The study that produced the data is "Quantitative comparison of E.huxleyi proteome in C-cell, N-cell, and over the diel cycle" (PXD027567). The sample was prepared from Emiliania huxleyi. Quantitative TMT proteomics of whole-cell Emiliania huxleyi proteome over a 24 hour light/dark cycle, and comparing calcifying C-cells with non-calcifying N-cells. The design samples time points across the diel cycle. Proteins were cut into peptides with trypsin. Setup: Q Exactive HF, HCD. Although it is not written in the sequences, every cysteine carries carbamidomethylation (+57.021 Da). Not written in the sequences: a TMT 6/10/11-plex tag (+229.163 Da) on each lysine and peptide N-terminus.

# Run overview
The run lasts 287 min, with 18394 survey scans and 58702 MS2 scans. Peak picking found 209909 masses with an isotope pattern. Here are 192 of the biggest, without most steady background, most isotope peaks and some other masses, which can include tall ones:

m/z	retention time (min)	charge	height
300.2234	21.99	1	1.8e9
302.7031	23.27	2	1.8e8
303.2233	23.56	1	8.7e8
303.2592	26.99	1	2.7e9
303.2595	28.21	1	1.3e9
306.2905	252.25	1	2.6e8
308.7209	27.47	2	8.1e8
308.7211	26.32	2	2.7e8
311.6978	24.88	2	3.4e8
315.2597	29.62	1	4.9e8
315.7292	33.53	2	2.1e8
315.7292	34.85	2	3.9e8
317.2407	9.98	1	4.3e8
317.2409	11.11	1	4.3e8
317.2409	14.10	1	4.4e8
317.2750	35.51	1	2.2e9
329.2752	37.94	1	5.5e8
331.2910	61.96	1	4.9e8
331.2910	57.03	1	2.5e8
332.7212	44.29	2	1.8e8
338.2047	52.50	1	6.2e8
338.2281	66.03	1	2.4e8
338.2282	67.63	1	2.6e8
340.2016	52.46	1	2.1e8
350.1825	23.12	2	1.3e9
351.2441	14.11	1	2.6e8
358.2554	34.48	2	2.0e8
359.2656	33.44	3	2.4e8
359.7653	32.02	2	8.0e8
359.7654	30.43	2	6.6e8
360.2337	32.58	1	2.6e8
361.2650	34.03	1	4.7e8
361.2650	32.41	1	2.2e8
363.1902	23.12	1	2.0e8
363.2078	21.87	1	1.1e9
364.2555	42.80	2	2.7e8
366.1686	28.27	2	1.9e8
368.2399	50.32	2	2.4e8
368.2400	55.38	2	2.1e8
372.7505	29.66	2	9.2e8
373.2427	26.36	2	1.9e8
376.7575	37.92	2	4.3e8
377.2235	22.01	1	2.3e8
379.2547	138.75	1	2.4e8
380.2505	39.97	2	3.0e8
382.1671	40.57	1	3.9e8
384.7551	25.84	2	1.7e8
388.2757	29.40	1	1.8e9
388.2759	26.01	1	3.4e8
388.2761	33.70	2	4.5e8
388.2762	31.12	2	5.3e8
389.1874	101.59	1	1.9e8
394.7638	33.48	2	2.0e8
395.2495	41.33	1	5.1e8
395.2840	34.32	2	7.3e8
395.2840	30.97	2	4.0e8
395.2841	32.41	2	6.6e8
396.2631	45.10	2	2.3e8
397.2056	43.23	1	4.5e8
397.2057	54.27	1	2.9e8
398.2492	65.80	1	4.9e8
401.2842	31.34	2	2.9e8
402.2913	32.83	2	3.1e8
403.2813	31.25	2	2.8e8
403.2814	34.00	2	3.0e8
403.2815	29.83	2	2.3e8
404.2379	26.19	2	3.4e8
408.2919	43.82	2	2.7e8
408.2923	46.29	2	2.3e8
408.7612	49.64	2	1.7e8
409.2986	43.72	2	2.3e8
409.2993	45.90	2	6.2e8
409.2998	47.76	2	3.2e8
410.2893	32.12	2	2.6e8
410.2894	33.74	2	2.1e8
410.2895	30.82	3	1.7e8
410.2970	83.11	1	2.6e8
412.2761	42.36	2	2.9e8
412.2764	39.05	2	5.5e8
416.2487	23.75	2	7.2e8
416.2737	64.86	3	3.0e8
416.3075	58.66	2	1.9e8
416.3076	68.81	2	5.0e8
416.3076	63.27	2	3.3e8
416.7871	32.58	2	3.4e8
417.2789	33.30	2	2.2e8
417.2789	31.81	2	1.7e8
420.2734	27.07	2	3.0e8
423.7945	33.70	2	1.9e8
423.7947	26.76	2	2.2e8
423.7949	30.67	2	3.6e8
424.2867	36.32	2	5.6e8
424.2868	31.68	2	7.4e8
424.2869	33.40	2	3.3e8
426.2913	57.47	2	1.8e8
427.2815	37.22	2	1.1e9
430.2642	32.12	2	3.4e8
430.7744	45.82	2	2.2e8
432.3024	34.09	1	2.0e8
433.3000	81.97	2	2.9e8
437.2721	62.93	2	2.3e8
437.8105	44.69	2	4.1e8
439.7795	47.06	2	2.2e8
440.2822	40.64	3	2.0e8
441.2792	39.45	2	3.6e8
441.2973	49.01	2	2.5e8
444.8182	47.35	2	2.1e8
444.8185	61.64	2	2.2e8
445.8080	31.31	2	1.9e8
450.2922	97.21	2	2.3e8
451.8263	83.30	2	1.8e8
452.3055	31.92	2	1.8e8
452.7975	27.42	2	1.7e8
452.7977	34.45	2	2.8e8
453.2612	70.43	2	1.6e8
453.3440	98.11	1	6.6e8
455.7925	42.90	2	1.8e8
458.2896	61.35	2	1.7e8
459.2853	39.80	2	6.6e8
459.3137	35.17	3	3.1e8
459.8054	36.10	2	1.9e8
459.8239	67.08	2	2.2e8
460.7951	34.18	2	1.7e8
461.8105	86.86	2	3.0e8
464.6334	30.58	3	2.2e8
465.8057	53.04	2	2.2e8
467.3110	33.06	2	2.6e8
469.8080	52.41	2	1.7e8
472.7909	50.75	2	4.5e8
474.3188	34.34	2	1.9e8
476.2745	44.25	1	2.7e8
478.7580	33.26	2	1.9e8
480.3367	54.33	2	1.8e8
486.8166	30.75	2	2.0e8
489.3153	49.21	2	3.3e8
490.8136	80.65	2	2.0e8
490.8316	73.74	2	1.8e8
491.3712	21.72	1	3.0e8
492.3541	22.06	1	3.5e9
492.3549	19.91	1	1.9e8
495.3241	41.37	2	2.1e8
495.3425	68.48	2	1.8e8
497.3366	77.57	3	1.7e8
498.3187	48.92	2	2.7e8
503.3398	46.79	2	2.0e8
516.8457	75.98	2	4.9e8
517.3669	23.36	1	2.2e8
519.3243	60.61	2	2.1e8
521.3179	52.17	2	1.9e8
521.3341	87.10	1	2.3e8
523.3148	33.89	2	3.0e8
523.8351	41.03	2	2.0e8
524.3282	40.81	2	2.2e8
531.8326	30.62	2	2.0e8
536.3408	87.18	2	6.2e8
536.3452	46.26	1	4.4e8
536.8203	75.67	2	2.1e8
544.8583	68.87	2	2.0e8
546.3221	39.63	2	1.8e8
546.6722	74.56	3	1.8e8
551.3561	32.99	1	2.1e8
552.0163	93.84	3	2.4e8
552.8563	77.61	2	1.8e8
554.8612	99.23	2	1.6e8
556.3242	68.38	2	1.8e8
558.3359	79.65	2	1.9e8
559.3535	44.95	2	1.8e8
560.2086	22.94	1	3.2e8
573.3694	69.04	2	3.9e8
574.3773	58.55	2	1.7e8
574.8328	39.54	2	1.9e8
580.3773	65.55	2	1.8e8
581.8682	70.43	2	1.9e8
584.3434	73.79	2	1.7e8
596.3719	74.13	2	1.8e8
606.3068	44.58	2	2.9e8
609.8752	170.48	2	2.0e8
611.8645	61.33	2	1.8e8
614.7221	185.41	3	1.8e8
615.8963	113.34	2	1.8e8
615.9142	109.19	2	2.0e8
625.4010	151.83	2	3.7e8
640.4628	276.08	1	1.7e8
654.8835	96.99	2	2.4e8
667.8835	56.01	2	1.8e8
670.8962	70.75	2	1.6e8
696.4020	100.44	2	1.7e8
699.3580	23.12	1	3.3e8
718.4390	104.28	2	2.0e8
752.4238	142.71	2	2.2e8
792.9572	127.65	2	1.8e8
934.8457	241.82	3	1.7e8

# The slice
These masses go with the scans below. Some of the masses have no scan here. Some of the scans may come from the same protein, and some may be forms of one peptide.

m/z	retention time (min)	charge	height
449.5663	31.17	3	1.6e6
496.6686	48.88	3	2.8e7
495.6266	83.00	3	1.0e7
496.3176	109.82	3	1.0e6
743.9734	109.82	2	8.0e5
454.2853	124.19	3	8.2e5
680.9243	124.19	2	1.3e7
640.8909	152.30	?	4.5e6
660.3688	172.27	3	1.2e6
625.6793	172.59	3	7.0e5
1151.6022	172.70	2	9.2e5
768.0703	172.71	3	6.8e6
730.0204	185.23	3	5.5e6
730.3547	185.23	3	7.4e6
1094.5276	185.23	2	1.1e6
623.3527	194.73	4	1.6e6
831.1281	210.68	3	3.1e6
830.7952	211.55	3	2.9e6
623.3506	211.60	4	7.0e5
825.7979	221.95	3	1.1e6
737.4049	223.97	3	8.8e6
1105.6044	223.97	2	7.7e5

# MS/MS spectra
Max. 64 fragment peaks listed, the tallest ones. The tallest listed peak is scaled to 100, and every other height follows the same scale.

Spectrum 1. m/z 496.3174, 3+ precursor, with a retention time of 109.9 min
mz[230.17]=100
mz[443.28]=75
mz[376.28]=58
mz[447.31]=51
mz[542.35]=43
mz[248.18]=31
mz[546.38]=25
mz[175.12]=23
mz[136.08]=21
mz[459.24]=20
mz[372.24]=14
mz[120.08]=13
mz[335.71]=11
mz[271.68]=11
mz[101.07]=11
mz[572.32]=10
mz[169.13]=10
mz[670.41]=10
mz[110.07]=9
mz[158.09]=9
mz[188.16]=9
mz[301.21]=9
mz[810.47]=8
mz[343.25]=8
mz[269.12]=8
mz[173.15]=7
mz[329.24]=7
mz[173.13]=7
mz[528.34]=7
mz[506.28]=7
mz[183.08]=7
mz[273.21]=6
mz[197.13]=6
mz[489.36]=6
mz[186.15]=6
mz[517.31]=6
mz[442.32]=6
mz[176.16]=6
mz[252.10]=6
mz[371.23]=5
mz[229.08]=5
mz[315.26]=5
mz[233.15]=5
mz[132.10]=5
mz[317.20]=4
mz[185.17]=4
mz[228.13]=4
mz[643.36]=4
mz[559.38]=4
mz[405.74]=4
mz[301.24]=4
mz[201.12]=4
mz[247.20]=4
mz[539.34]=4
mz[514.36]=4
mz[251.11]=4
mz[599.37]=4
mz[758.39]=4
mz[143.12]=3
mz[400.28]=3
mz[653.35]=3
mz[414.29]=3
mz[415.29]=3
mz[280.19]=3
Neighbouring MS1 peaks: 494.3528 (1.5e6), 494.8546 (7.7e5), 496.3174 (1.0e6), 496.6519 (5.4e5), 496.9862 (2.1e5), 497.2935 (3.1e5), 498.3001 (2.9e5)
Call: AAAVQASLVAK
Assignment confidence: firm
Protein: GOLD domain-containing protein (EMIHUDRAFT_106628, R1D7M4)
Assignments: 101.07 immonium Q | 230.17 tag ion | 273.21 a1 | 301.21 b1 | 371.23 int(ASLV) | 372.24 b2 | 376.28 y1 | 415.29 a3 | 443.28 b3 | 447.31 y2 | 514.36 a4 | 542.35 b4 | 546.38 y3 | 670.41 b5 | 810.47 b7-H2O

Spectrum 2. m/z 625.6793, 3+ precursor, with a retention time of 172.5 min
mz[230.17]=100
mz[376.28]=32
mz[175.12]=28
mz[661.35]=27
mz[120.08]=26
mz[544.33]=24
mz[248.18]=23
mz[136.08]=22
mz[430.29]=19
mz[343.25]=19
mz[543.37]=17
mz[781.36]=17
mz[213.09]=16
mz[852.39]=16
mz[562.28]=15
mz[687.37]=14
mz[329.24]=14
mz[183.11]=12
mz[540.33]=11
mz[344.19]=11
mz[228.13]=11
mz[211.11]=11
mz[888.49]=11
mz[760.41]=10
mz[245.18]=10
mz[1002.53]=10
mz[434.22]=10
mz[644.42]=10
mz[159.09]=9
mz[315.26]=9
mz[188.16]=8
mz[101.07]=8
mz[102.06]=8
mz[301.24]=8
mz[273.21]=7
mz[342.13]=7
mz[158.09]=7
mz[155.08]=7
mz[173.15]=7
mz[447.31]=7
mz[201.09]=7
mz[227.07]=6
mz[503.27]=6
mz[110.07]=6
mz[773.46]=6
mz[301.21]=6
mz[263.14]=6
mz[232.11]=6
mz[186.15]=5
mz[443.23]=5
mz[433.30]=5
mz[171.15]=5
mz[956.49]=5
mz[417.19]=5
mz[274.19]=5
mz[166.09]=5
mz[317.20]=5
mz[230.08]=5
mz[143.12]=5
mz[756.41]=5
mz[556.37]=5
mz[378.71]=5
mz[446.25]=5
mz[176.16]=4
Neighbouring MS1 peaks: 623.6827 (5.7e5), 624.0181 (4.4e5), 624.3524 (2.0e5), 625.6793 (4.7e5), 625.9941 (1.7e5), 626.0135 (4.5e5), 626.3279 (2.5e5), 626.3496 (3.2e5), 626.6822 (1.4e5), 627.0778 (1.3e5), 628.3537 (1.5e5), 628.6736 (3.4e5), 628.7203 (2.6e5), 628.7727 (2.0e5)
Call: ISLTEDNLVVQCVR
Assignment confidence: firm
Protein: Homoserine kinase (EHUX00137_LOCUS27906, R1FKG1)
Assignments: 101.07 immonium Q | 102.06 immonium E | 158.09 y1-NH3 | 175.12 y1 | 230.17 tag ion | 274.19 y2 | 315.26 a1 | 343.25 b1 | 417.19 y3-NH3 | 430.29 b2 | 434.22 y3 | 543.37 b3 | 562.28 y4 | 644.42 b4 | 661.35 y5 | 760.41 y6 | 773.46 b5 | 888.49 b6 | 1002.53 b7

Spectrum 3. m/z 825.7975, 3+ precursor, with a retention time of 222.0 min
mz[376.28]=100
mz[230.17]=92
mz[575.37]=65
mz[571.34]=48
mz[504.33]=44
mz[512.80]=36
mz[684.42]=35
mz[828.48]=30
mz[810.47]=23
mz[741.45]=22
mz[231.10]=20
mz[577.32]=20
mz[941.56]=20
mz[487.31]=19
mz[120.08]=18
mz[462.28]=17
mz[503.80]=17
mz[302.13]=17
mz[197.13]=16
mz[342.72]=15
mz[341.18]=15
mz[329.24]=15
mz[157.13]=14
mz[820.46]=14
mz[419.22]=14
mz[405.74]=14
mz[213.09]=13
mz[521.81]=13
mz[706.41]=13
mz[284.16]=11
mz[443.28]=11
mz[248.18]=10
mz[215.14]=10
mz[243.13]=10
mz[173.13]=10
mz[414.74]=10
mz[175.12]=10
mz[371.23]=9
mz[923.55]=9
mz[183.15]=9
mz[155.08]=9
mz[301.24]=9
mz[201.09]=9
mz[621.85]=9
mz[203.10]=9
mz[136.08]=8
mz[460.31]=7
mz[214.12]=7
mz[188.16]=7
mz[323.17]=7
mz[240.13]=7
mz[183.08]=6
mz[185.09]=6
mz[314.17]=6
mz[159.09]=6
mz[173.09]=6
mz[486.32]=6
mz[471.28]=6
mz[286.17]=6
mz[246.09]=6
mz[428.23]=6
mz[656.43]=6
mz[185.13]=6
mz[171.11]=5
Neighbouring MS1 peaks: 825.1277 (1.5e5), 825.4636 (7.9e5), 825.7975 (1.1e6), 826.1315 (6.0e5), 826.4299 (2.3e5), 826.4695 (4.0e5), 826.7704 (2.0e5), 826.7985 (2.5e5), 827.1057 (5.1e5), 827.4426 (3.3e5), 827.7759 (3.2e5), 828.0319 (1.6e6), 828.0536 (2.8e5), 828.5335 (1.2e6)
Call: VNQIGSITEAIEAVNMAQK selected as M+1
Assignment confidence: firm
Protein: phosphopyruvate hydratase (EMIHUDRAFT_420746, R1DW82)
Assignments: 157.13 int(AI-CO) | 171.11 int(IG) | 173.09 int(EA-CO) | 183.08 int(EA-H2O) | 185.13 int(AI) | 197.13 int(IT-H2O) | 201.09 int(EA) | 203.10 int(TE-CO) | 213.09 int(TE-H2O) | 214.12 int(VN) | 215.14 int(IT) | 230.17 tag ion | 231.10 int(TE) | 243.13 int(IE) | 246.09 int(NM) | 301.24 a1 | 302.13 int(TEA) | 314.17 int(EAI) | 329.24 b1 | 371.23 int(IGSI) | 376.28 y1 | 443.28 b2 | 486.32 y2-H2O | 487.31 y2-NH3 | 504.33 y2 | 571.34 b3 | 575.37 y3 | 656.43 a4 | 684.42 b4 | 706.41 y4 | 741.45 b5 | 810.47 b6-H2O | 820.46 y5 | 828.48 b6 | 923.55 b7-H2O | 941.56 b7

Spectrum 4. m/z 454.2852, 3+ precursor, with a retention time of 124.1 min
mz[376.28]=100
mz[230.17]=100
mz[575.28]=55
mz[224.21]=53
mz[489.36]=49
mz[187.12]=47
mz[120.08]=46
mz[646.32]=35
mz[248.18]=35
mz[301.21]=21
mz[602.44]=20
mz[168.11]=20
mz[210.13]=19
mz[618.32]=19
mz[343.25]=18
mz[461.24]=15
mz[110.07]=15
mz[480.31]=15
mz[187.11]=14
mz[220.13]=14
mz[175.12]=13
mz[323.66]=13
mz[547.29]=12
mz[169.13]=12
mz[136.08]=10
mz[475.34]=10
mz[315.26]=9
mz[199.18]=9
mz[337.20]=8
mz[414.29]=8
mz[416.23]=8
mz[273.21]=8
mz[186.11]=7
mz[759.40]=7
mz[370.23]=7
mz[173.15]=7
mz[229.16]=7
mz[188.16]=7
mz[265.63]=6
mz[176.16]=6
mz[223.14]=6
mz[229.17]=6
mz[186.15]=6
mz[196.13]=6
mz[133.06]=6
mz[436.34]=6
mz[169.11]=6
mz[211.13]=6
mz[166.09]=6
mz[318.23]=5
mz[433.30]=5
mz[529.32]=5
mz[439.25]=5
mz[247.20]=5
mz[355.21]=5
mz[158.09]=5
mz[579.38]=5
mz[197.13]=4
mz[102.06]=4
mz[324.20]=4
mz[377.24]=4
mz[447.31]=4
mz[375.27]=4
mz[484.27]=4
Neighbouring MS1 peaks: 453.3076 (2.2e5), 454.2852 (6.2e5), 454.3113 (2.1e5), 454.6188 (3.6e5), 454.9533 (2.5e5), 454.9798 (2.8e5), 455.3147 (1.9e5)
Call: ACNALLLK
Assignment confidence: firm
Protein: phosphopyruvate hydratase (EMIHUDRAFT_420746, R1DW82)
Assignments: 230.17 tag ion | 273.21 a1 | 301.21 b1 | 376.28 y1 | 461.24 b2 | 489.36 y2 | 547.29 a3 | 575.28 b3 | 602.44 y3 | 618.32 a4 | 646.32 b4 | 759.40 b5

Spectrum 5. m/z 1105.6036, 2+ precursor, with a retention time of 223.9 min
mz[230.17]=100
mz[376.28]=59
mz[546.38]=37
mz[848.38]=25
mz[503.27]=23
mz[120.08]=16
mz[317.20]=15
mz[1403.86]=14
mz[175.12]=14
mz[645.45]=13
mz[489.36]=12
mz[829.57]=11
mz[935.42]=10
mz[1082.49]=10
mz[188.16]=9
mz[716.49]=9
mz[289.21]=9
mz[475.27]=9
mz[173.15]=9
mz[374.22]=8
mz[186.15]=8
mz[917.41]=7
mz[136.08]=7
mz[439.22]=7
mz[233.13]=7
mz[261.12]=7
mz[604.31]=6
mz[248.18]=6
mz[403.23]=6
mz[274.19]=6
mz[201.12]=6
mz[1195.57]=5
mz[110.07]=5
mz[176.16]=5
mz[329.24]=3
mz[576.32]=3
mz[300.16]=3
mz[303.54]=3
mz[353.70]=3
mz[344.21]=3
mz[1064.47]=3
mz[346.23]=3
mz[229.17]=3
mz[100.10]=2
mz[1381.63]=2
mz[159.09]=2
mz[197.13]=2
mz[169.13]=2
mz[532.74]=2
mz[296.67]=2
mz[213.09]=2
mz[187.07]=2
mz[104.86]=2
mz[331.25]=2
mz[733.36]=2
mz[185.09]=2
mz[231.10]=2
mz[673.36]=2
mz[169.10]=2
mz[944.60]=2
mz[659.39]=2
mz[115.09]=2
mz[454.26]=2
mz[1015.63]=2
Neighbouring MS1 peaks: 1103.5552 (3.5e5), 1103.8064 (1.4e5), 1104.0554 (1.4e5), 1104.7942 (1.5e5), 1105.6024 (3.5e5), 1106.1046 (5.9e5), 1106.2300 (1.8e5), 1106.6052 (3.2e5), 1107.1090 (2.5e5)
Call: SGETEDSFIADLAVGLK
Assignment confidence: firm
Protein: phosphopyruvate hydratase (EMIHUDRAFT_420746, R1DW82)
Assignments: 120.08 immonium F | 187.07 int(GE) | 213.09 int(ET-H2O) | 230.17 tag ion | 231.10 int(ET) | 289.21 a1 | 300.16 int(IAD) | 317.20 b1 | 346.23 a2 | 374.22 b2 | 376.28 y1 | 475.27 a3 | 489.36 y2 | 503.27 b3 | 546.38 y3 | 576.32 a4 | 604.31 b4 | 645.45 y4 | 716.49 y5 | 733.36 b5 | 829.57 y6 | 848.38 b6 | 917.41 b7-H2O | 935.42 b7 | 944.60 y7 | 1015.63 y8 | 1064.47 b8-H2O | 1082.49 b8 | 1195.57 b9 | 1381.63 b11

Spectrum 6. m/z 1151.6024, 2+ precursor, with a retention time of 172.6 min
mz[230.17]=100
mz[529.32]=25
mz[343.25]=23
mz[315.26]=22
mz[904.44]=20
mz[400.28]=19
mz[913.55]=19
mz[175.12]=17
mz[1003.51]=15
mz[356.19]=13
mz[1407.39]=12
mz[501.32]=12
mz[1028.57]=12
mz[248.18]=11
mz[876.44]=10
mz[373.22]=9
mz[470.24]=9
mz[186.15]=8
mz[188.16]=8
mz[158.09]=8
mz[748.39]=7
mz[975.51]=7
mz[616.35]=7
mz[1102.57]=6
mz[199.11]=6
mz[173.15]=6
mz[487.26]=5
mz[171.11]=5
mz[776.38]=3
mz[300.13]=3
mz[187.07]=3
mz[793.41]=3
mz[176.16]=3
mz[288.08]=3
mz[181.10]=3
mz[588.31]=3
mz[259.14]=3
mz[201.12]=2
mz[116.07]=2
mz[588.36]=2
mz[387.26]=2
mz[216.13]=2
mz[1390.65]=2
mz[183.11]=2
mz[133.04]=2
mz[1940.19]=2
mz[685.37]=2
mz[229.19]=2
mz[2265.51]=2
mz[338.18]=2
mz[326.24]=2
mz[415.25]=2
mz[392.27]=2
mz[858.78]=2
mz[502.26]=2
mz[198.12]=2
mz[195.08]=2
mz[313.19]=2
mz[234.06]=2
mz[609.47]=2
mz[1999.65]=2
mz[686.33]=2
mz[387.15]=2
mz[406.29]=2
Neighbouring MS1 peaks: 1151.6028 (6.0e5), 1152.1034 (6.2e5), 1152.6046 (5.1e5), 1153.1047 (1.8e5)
Call: LGESCQVVGDDLLVTNPTR
Assignment confidence: firm
Protein: phosphopyruvate hydratase (EMIHUDRAFT_420746, R1DW82)
Assignments: 133.04 immonium C(cam) | 158.09 y1-NH3 | 171.11 int(PT-CO) | 175.12 y1 | 181.10 int(PT-H2O) | 183.11 int(VT-H2O) | 187.07 int(GE) | 199.11 int(PT) | 201.12 int(VT) | 230.17 tag ion | 259.14 y2-NH3 | 288.08 int(GDD) | 315.26 a1 | 326.24 int(LLV) | 343.25 b1 | 356.19 y3-NH3 | 373.22 y3 | 387.15 int(VGDD) | 400.28 b2 | 470.24 y4-NH3 | 487.26 y4 | 501.32 a3 | 529.32 b3 | 588.31 y5 | 588.36 a4 | 616.35 b4 | 748.39 a5 | 776.38 b5 | 876.44 a6 | 904.44 b6 | 913.55 y8 | 975.51 a7 | 1003.51 b7 | 1028.57 y9 | 1102.57 b8

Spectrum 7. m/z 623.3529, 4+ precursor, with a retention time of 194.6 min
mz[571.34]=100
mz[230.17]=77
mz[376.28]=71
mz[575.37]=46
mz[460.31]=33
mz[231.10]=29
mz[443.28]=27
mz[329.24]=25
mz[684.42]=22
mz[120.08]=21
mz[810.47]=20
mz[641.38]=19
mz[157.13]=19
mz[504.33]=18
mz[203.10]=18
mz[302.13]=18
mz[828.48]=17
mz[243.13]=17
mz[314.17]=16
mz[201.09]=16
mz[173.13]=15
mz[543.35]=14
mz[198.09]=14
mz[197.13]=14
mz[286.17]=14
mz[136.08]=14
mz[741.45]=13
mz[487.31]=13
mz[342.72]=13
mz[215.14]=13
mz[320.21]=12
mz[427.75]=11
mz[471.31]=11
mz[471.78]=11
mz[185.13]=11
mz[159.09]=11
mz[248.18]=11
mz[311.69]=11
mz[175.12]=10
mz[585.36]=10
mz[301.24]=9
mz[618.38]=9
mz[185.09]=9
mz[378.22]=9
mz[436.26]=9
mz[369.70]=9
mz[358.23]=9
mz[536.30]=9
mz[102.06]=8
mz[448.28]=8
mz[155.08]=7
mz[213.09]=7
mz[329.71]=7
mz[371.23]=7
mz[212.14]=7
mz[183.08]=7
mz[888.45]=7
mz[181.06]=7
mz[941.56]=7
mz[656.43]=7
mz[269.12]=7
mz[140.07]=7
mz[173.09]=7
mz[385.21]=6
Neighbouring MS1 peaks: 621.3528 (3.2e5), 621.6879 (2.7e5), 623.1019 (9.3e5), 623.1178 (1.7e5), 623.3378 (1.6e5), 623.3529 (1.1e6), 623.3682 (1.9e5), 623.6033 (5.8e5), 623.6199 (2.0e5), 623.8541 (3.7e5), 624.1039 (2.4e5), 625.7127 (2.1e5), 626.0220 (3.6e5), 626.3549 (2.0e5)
Call: VNQIGSITEAIEAVNM[+15.9949]AQK
Assignment confidence: good
Protein: phosphopyruvate hydratase (EMIHUDRAFT_420746, R1DW82)
Assignments: 102.06 immonium E | 230.17 tag ion | 301.24 a1 | 302.13 int(TEA) | 314.17 int(EAI) | 329.24 b1 | 371.23 int(IGSI) | 376.28 y1 | 385.21 int(AIEA) | 443.28 b2 | 487.31 y2-NH3 | 504.33 y2 | 543.35 a3 | 571.34 b3 | 575.37 y3 | 656.43 a4 | 684.42 b4 | 741.45 b5 | 810.47 b6-H2O | 828.48 b6 | 941.56 b7

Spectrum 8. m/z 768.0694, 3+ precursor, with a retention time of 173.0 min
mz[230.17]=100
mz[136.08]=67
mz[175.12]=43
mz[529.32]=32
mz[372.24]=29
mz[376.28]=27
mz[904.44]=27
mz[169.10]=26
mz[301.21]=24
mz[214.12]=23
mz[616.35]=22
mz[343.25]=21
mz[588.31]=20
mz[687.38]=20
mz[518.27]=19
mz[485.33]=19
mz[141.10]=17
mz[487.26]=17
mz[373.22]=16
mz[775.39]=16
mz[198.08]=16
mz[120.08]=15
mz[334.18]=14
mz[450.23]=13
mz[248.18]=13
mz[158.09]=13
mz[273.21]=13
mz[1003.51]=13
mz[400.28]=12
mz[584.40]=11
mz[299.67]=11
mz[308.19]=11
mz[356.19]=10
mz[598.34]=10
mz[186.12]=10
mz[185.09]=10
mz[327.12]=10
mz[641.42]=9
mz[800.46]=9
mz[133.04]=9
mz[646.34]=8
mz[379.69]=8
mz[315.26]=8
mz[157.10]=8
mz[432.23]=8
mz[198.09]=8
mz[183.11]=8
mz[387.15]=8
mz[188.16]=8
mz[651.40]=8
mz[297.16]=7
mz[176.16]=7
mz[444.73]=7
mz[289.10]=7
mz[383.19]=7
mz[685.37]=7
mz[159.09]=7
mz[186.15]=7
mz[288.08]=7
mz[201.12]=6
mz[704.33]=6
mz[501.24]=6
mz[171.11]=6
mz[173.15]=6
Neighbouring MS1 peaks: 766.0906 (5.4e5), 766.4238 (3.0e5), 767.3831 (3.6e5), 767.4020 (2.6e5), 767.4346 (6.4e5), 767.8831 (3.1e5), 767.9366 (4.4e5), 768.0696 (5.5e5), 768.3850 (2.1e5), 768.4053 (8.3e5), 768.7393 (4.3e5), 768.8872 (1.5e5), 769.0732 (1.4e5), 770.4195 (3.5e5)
Same neutral mass as scan 6, in a different charge state and at about the same time. The peaks in common include that scan's b3, b4, b6, b7, y1, y3, y4 and y5.
Call: LGESCQVVGDDLLVTNPTR
Assignment confidence: firm
Protein: phosphopyruvate hydratase (EMIHUDRAFT_420746, R1DW82)
Assignments: 133.04 immonium C(cam) | 158.09 y1-NH3 | 175.12 y1 | 230.17 tag ion | 288.08 int(GDD) | 315.26 a1 | 343.25 b1 | 356.19 y3-NH3 | 373.22 y3 | 387.15 int(VGDD) | 400.28 b2 | 487.26 y4 | 529.32 b3 | 588.31 y5 | 598.34 b4-H2O | 616.35 b4 | 687.38 y6 | 800.46 y7 | 904.44 b6 | 1003.51 b7

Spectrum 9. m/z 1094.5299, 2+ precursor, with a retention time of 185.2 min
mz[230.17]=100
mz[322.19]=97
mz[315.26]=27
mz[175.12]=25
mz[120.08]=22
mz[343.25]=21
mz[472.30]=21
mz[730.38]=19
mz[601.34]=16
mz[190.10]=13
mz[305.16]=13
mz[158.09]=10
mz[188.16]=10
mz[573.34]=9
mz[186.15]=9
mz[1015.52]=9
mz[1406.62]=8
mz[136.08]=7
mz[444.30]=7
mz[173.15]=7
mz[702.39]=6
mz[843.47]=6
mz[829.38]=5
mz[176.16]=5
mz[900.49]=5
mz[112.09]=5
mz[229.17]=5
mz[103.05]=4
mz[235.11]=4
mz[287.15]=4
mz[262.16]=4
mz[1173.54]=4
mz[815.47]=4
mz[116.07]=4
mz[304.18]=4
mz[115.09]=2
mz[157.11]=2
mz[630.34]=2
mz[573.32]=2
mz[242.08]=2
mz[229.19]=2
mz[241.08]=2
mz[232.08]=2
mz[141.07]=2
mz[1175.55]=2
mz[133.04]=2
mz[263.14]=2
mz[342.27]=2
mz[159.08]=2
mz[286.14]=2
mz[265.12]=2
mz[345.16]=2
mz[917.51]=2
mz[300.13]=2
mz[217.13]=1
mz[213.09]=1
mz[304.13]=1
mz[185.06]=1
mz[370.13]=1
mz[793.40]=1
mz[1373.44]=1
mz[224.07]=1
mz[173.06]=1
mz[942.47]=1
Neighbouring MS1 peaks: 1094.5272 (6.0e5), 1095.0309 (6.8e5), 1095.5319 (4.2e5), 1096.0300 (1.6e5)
Call: IEEELGDCAIYTGADFR
Assignment confidence: firm
Protein: phosphopyruvate hydratase (EMIHUDRAFT_420746, R1DW82)
Assignments: 112.09 immonium R-NH3 | 120.08 immonium F | 133.04 immonium C(cam) | 136.08 immonium Y | 141.07 int(TG-H2O) | 157.11 y1-H2O | 158.09 y1-NH3 | 159.08 int(TG) | 173.06 int(GD) | 175.12 y1 | 230.17 tag ion | 232.08 int(CA) | 265.12 int(YT) | 286.14 int(LGD) | 304.18 y2-H2O | 305.16 y2-NH3 | 315.26 a1 | 322.19 y2 | 343.25 b1 | 345.16 int(CAI) | 444.30 a2 | 472.30 b2 | 573.34 a3 | 601.34 b3 | 702.39 a4 | 730.38 b4 | 815.47 a5 | 829.38 y7 | 843.47 b5 | 900.49 b6 | 942.47 y8 | 1015.52 b7 | 1173.54 y10 | 1175.55 b8

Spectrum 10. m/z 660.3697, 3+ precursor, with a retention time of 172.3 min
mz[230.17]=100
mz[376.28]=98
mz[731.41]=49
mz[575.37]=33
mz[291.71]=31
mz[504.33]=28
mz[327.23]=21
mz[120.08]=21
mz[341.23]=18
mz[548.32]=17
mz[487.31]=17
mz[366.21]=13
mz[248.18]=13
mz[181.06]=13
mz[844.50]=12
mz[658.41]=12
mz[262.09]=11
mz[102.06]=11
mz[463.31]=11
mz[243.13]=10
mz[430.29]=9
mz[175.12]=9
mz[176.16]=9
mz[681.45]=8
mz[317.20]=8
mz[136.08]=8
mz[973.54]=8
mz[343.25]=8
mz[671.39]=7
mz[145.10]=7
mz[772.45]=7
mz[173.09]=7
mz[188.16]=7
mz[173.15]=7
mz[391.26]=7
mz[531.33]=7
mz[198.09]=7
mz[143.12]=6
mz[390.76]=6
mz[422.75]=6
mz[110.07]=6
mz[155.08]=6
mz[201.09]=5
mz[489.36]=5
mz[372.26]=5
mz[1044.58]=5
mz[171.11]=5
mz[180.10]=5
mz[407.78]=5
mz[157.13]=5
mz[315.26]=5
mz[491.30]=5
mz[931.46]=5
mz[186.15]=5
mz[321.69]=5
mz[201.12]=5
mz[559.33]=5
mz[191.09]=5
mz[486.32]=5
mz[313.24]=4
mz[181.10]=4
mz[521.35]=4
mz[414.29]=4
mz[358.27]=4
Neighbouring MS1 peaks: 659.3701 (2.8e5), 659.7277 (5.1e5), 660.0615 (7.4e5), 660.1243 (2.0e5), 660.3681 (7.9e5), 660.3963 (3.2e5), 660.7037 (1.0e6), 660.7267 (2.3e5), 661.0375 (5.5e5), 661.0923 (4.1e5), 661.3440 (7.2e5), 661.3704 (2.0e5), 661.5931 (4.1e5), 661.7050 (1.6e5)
Compared with scan 7, this peptide measures about 511.30 Da lighter. Shared peaks include scan 7's y1, y2 and y3.
Call: SITEAIEAVNM[+15.9949]AQK
Assignment confidence: firm
Protein: phosphopyruvate hydratase (EMIHUDRAFT_420746, R1DW82)
Assignments: 102.06 immonium E | 230.17 tag ion | 317.20 b1 | 358.27 y1-H2O | 376.28 y1 | 430.29 b2 | 486.32 y2-H2O | 487.31 y2-NH3 | 504.33 y2 | 531.33 b3 | 575.37 y3 | 658.41 y4-CH4SO | 731.41 b5 | 772.45 y5-CH4SO | 844.50 b6 | 973.54 b7 | 1044.58 b8

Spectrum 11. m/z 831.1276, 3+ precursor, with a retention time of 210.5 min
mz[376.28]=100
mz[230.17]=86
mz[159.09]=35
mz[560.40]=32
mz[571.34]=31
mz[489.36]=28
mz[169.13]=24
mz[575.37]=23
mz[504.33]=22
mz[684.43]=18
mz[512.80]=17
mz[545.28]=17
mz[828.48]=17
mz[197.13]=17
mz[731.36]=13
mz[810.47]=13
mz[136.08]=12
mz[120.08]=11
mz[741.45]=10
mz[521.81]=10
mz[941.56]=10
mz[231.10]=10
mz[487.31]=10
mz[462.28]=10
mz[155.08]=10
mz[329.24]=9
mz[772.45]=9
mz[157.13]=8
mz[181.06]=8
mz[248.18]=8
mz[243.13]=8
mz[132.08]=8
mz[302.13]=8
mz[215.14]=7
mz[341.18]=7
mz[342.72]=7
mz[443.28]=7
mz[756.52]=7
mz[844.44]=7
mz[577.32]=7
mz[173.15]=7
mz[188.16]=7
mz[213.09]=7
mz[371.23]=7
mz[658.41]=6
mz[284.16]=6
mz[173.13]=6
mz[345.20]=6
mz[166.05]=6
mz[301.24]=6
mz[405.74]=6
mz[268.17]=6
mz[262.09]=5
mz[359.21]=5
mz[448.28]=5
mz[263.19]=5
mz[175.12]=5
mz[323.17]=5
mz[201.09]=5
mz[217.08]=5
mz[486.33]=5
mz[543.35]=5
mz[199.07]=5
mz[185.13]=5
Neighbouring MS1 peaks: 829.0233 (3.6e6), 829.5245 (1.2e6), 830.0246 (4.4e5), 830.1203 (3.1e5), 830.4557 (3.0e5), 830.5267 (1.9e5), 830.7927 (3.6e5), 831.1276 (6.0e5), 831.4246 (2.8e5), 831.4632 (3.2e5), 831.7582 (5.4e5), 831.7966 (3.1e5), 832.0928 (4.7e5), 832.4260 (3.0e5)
Call: VNQIGSITEAIEAVNM[+15.9949]AQK selected as M+1
Assignment confidence: firm
Protein: phosphopyruvate hydratase (EMIHUDRAFT_420746, R1DW82)
Assignments: 230.17 tag ion | 301.24 a1 | 302.13 int(TEA) | 329.24 b1 | 371.23 int(IGSI) | 376.28 y1 | 443.28 b2 | 486.33 y2-H2O | 487.31 y2-NH3 | 504.33 y2 | 543.35 a3 | 571.34 b3 | 575.37 y3 | 658.41 y4-CH4SO | 684.43 b4 | 741.45 b5 | 772.45 y5-CH4SO | 810.47 b6-H2O | 828.48 b6 | 941.56 b7

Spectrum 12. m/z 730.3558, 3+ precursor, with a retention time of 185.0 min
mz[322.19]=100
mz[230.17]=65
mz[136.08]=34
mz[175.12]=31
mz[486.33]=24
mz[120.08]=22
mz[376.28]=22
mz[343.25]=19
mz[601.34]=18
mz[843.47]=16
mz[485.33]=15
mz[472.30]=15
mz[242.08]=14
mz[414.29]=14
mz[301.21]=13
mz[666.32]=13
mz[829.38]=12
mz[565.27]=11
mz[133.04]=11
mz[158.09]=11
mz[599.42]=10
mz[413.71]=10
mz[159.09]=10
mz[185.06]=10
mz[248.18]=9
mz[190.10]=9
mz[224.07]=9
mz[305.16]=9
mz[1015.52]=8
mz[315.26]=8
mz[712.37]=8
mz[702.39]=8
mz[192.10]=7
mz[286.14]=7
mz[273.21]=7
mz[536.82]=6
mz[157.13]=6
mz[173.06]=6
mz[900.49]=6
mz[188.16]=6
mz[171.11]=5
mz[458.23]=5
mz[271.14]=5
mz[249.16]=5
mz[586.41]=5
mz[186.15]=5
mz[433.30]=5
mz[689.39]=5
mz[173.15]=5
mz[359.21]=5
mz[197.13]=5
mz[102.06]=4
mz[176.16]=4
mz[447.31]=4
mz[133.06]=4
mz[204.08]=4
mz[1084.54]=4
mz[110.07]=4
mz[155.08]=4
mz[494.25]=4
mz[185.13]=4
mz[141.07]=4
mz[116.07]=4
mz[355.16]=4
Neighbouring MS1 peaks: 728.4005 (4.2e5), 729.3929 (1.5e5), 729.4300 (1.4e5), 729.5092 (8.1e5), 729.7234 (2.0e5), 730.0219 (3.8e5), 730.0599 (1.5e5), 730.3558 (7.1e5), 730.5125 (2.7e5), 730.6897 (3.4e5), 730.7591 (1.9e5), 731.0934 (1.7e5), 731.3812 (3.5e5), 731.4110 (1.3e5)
Call: IEEELGDCAIYTGADFR selected as M+1
Assignment confidence: firm
Protein: phosphopyruvate hydratase (EMIHUDRAFT_420746, R1DW82)
Assignments: 102.06 immonium E | 120.08 immonium F | 133.04 immonium C(cam) | 136.08 immonium Y | 157.13 int(AI-CO) | 158.09 y1-NH3 | 171.11 int(LG) | 173.06 int(GD) | 175.12 y1 | 185.13 int(AI) | 230.17 tag ion | 286.14 int(LGD) | 305.16 y2-NH3 | 315.26 a1 | 322.19 y2 | 343.25 b1 | 472.30 b2 | 565.27 y5 | 601.34 b3 | 666.32 y6 | 712.37 b4-H2O | 829.38 y7 | 843.47 b5 | 900.49 b6 | 1015.52 b7

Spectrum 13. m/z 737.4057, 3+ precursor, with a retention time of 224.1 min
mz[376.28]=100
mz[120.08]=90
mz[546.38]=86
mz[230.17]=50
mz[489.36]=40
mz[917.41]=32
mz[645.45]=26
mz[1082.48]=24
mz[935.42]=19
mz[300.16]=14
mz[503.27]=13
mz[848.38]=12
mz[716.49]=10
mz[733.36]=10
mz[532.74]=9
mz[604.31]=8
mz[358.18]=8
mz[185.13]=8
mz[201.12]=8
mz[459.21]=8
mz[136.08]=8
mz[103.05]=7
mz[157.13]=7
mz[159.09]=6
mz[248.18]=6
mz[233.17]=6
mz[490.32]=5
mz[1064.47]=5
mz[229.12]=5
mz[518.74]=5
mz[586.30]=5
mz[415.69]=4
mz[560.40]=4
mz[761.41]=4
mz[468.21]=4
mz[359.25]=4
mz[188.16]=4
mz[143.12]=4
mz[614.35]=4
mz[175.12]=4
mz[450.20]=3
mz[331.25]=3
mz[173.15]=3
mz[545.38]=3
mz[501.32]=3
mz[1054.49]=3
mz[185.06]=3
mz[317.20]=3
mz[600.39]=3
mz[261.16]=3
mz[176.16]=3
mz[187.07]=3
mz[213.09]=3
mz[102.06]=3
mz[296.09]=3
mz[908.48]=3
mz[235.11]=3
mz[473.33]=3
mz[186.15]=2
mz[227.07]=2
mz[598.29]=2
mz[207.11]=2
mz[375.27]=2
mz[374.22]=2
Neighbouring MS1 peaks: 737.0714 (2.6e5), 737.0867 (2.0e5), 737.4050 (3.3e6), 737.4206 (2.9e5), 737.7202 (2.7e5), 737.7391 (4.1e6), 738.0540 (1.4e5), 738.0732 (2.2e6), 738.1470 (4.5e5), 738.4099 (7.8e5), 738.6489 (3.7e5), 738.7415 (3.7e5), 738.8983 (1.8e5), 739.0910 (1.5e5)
Same neutral mass as scan 5, at another charge and at about the same time. Shared peaks include that scan's b6, b7, b8, y1, y2, y3, y4 and y5.
Call: SGETEDSFIADLAVGLK
Assignment confidence: firm
Protein: phosphopyruvate hydratase (EMIHUDRAFT_420746, R1DW82)
Assignments: 102.06 immonium E | 120.08 immonium F | 157.13 int(IA-CO) | 185.13 int(IA) | 187.07 int(GE) | 201.12 int(DL-CO) | 207.11 int(SF-CO) | 229.12 int(DL) | 230.17 tag ion | 233.17 int(FI-CO) | 235.11 int(SF) | 261.16 int(FI) | 300.16 int(IAD) | 317.20 b1 | 359.25 y1-NH3 | 374.22 b2 | 376.28 y1 | 489.36 y2 | 503.27 b3 | 546.38 y3 | 586.30 b4-H2O | 604.31 b4 | 645.45 y4 | 716.49 y5 | 733.36 b5 | 848.38 b6 | 917.41 b7-H2O | 935.42 b7 | 1054.49 a8 | 1064.47 b8-H2O | 1082.48 b8

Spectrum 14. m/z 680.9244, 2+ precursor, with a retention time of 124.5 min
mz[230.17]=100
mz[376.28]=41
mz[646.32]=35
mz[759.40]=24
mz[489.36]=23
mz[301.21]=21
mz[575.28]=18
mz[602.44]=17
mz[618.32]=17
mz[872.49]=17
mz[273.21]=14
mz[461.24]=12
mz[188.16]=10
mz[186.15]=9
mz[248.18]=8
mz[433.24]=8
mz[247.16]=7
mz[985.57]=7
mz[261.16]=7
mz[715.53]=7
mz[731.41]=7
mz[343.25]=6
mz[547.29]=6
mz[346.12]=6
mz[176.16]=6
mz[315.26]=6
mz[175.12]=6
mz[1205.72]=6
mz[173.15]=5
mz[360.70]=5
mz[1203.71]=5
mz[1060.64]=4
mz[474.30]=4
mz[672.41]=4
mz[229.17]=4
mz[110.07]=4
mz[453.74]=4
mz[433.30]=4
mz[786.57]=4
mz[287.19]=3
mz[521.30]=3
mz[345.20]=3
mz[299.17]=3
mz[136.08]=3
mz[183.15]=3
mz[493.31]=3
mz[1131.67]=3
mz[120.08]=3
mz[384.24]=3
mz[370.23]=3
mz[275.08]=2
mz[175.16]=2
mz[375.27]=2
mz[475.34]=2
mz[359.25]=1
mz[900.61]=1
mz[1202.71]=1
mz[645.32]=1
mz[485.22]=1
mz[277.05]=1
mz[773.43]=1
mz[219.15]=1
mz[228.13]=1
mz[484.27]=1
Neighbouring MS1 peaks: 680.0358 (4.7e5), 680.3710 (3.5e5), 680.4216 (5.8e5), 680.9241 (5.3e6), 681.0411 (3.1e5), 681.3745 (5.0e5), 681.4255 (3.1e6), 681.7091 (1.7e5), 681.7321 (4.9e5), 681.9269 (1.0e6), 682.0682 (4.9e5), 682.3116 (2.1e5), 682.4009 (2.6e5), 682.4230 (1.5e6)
The same neutral mass as scan 4, in a different charge state and at about the same time. The peaks in common include scan 4's b1, b2, b3, b4, b5, y1, y2 and y3.
Call: ACNALLLK
Assignment confidence: firm
Protein: phosphopyruvate hydratase (EMIHUDRAFT_420746, R1DW82)
Assignments: 230.17 tag ion | 273.21 a1 | 275.08 int(CN) | 299.17 int(NAL) | 301.21 b1 | 346.12 int(CNA) | 359.25 y1-NH3 | 376.28 y1 | 433.24 a2 | 461.24 b2 | 489.36 y2 | 547.29 a3 | 575.28 b3 | 602.44 y3 | 618.32 a4 | 646.32 b4 | 672.41 p-NH3++ | 715.53 y4 | 731.41 a5 | 759.40 b5 | 786.57 y5 | 872.49 b6 | 900.61 y6 | 985.57 b7 | 1060.64 y7

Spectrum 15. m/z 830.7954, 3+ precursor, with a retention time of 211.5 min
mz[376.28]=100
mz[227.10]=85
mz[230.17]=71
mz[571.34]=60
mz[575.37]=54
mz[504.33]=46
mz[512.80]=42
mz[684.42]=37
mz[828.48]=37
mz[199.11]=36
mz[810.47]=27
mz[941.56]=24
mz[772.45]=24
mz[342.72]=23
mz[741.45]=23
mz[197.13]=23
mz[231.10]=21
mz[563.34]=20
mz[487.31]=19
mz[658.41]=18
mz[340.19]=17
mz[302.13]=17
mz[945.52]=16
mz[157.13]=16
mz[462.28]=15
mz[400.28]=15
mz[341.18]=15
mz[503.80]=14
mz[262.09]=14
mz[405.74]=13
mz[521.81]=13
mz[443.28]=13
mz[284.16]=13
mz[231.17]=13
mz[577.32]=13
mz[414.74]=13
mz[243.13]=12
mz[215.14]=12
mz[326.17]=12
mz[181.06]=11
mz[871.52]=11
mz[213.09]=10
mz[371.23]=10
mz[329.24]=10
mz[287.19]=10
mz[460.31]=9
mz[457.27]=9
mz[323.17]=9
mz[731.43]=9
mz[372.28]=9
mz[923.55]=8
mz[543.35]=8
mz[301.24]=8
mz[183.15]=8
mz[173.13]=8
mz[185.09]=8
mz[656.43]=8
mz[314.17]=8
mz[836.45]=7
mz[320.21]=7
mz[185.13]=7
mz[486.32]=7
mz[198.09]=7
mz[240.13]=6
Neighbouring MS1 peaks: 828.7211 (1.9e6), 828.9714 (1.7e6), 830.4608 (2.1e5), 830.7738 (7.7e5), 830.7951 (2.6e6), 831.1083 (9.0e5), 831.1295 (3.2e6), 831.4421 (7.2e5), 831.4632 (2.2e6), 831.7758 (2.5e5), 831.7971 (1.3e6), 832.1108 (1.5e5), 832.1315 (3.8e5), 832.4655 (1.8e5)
The same neutral mass as scan 7, in a different charge state, but 17 min later. Recurring here: that scan's b3, b4, b5, b6, b7, y1, y2 and y3.
Call: VNQIGSITEAIEAVNM[+15.9949]AQK
Assignment confidence: firm
Protein: phosphopyruvate hydratase (EMIHUDRAFT_420746, R1DW82)
Assignments: 230.17 tag ion | 301.24 a1 | 302.13 int(TEA) | 314.17 int(EAI) | 329.24 b1 | 371.23 int(IGSI) | 376.28 y1 | 443.28 b2 | 486.32 y2-H2O | 487.31 y2-NH3 | 504.33 y2 | 543.35 a3 | 571.34 b3 | 575.37 y3 | 656.43 a4 | 658.41 y4-CH4SO | 684.42 b4 | 741.45 b5 | 772.45 y5-CH4SO | 810.47 b6-H2O | 828.48 b6 | 836.45 y5 | 871.52 y6-CH4SO | 923.55 b7-H2O | 941.56 b7

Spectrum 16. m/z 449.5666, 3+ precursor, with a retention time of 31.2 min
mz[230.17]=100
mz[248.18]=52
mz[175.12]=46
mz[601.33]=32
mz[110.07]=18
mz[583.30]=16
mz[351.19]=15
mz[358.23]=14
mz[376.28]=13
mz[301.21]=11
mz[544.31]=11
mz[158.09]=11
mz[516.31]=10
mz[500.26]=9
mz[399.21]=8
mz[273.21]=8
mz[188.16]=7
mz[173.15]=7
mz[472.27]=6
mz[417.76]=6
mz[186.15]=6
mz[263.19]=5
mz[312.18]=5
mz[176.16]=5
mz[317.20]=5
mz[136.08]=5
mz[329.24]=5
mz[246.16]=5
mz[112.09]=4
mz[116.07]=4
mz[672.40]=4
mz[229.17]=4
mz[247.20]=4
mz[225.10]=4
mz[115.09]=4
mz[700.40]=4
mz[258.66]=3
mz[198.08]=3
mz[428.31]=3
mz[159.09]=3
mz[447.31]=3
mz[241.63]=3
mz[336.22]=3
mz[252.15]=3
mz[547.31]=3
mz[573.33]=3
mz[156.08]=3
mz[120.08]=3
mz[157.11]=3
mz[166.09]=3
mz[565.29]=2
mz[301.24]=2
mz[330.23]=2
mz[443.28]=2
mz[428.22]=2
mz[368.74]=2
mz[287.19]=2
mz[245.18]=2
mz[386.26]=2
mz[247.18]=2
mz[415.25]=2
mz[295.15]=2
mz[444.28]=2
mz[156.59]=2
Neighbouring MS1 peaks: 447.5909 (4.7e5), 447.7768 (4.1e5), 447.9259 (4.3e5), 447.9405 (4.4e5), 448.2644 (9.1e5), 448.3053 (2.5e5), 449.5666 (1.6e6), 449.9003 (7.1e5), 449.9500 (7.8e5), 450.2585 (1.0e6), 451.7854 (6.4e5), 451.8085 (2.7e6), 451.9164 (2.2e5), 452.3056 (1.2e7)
Call: AGWGVM[+15.9949]TSHR
Assignment confidence: firm
Protein: phosphopyruvate hydratase (EMIHUDRAFT_420746, R1DW82)
Assignments: 110.07 immonium H | 112.09 immonium R-NH3 | 156.59 y2++ | 157.11 y1-H2O | 158.09 y1-NH3 | 159.09 immonium W | 175.12 y1 | 230.17 tag ion | 241.63 y4-H2O++ | 273.21 a1 | 295.15 y2-NH3 | 301.21 b1 | 312.18 y2 | 330.23 a2 | 358.23 b2 | 399.21 y3 | 500.26 y4 | 516.31 a3 | 544.31 b3 | 573.33 a4 | 583.30 y5-CH4SO | 601.33 b4 | 672.40 a5 | 700.40 b5

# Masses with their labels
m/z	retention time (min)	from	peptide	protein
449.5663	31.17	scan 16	AGWGVM[+15.9949]TSHR	phosphopyruvate hydratase (R1DW82)
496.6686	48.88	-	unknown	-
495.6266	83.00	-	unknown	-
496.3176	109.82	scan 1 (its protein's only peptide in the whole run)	AAAVQASLVAK	GOLD domain-containing protein (R1D7M4) (rests on one peptide)
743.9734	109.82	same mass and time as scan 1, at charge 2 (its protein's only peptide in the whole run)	AAAVQASLVAK	GOLD domain-containing protein (R1D7M4) (rests on one peptide)
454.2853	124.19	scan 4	ACNALLLK	phosphopyruvate hydratase (R1DW82)
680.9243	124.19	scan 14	ACNALLLK	phosphopyruvate hydratase (R1DW82)
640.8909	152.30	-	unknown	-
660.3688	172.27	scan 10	SITEAIEAVNM[+15.9949]AQK	phosphopyruvate hydratase (R1DW82)
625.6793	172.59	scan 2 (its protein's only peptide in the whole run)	ISLTEDNLVVQCVR	Homoserine kinase (R1FKG1) (rests on one peptide)
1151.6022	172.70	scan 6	LGESCQVVGDDLLVTNPTR	phosphopyruvate hydratase (R1DW82)
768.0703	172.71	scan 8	LGESCQVVGDDLLVTNPTR	phosphopyruvate hydratase (R1DW82)
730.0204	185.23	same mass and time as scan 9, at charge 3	IEEELGDCAIYTGADFR	phosphopyruvate hydratase (R1DW82)
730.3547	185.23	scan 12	IEEELGDCAIYTGADFR selected as M+1	phosphopyruvate hydratase (R1DW82)
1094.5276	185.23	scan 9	IEEELGDCAIYTGADFR	phosphopyruvate hydratase (R1DW82)
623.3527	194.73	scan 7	VNQIGSITEAIEAVNM[+15.9949]AQK	phosphopyruvate hydratase (R1DW82)
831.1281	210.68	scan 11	VNQIGSITEAIEAVNM[+15.9949]AQK selected as M+1	phosphopyruvate hydratase (R1DW82)
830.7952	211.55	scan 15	VNQIGSITEAIEAVNM[+15.9949]AQK	phosphopyruvate hydratase (R1DW82)
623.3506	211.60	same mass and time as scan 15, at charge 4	VNQIGSITEAIEAVNM[+15.9949]AQK	phosphopyruvate hydratase (R1DW82)
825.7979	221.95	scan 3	VNQIGSITEAIEAVNMAQK selected as M+1	phosphopyruvate hydratase (R1DW82)
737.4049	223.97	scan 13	SGETEDSFIADLAVGLK	phosphopyruvate hydratase (R1DW82)
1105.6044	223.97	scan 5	SGETEDSFIADLAVGLK	phosphopyruvate hydratase (R1DW82)

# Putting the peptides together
- Scans 3, 4, 5, 6, 7, 8, 9, 10, 11, 12, 13, 14, 15 and 16: 7 peptides of phosphopyruvate hydratase (EMIHUDRAFT_420746, R1DW82). These scans cover residues 375-393, 402-455 and 479-495 of its 499 residues.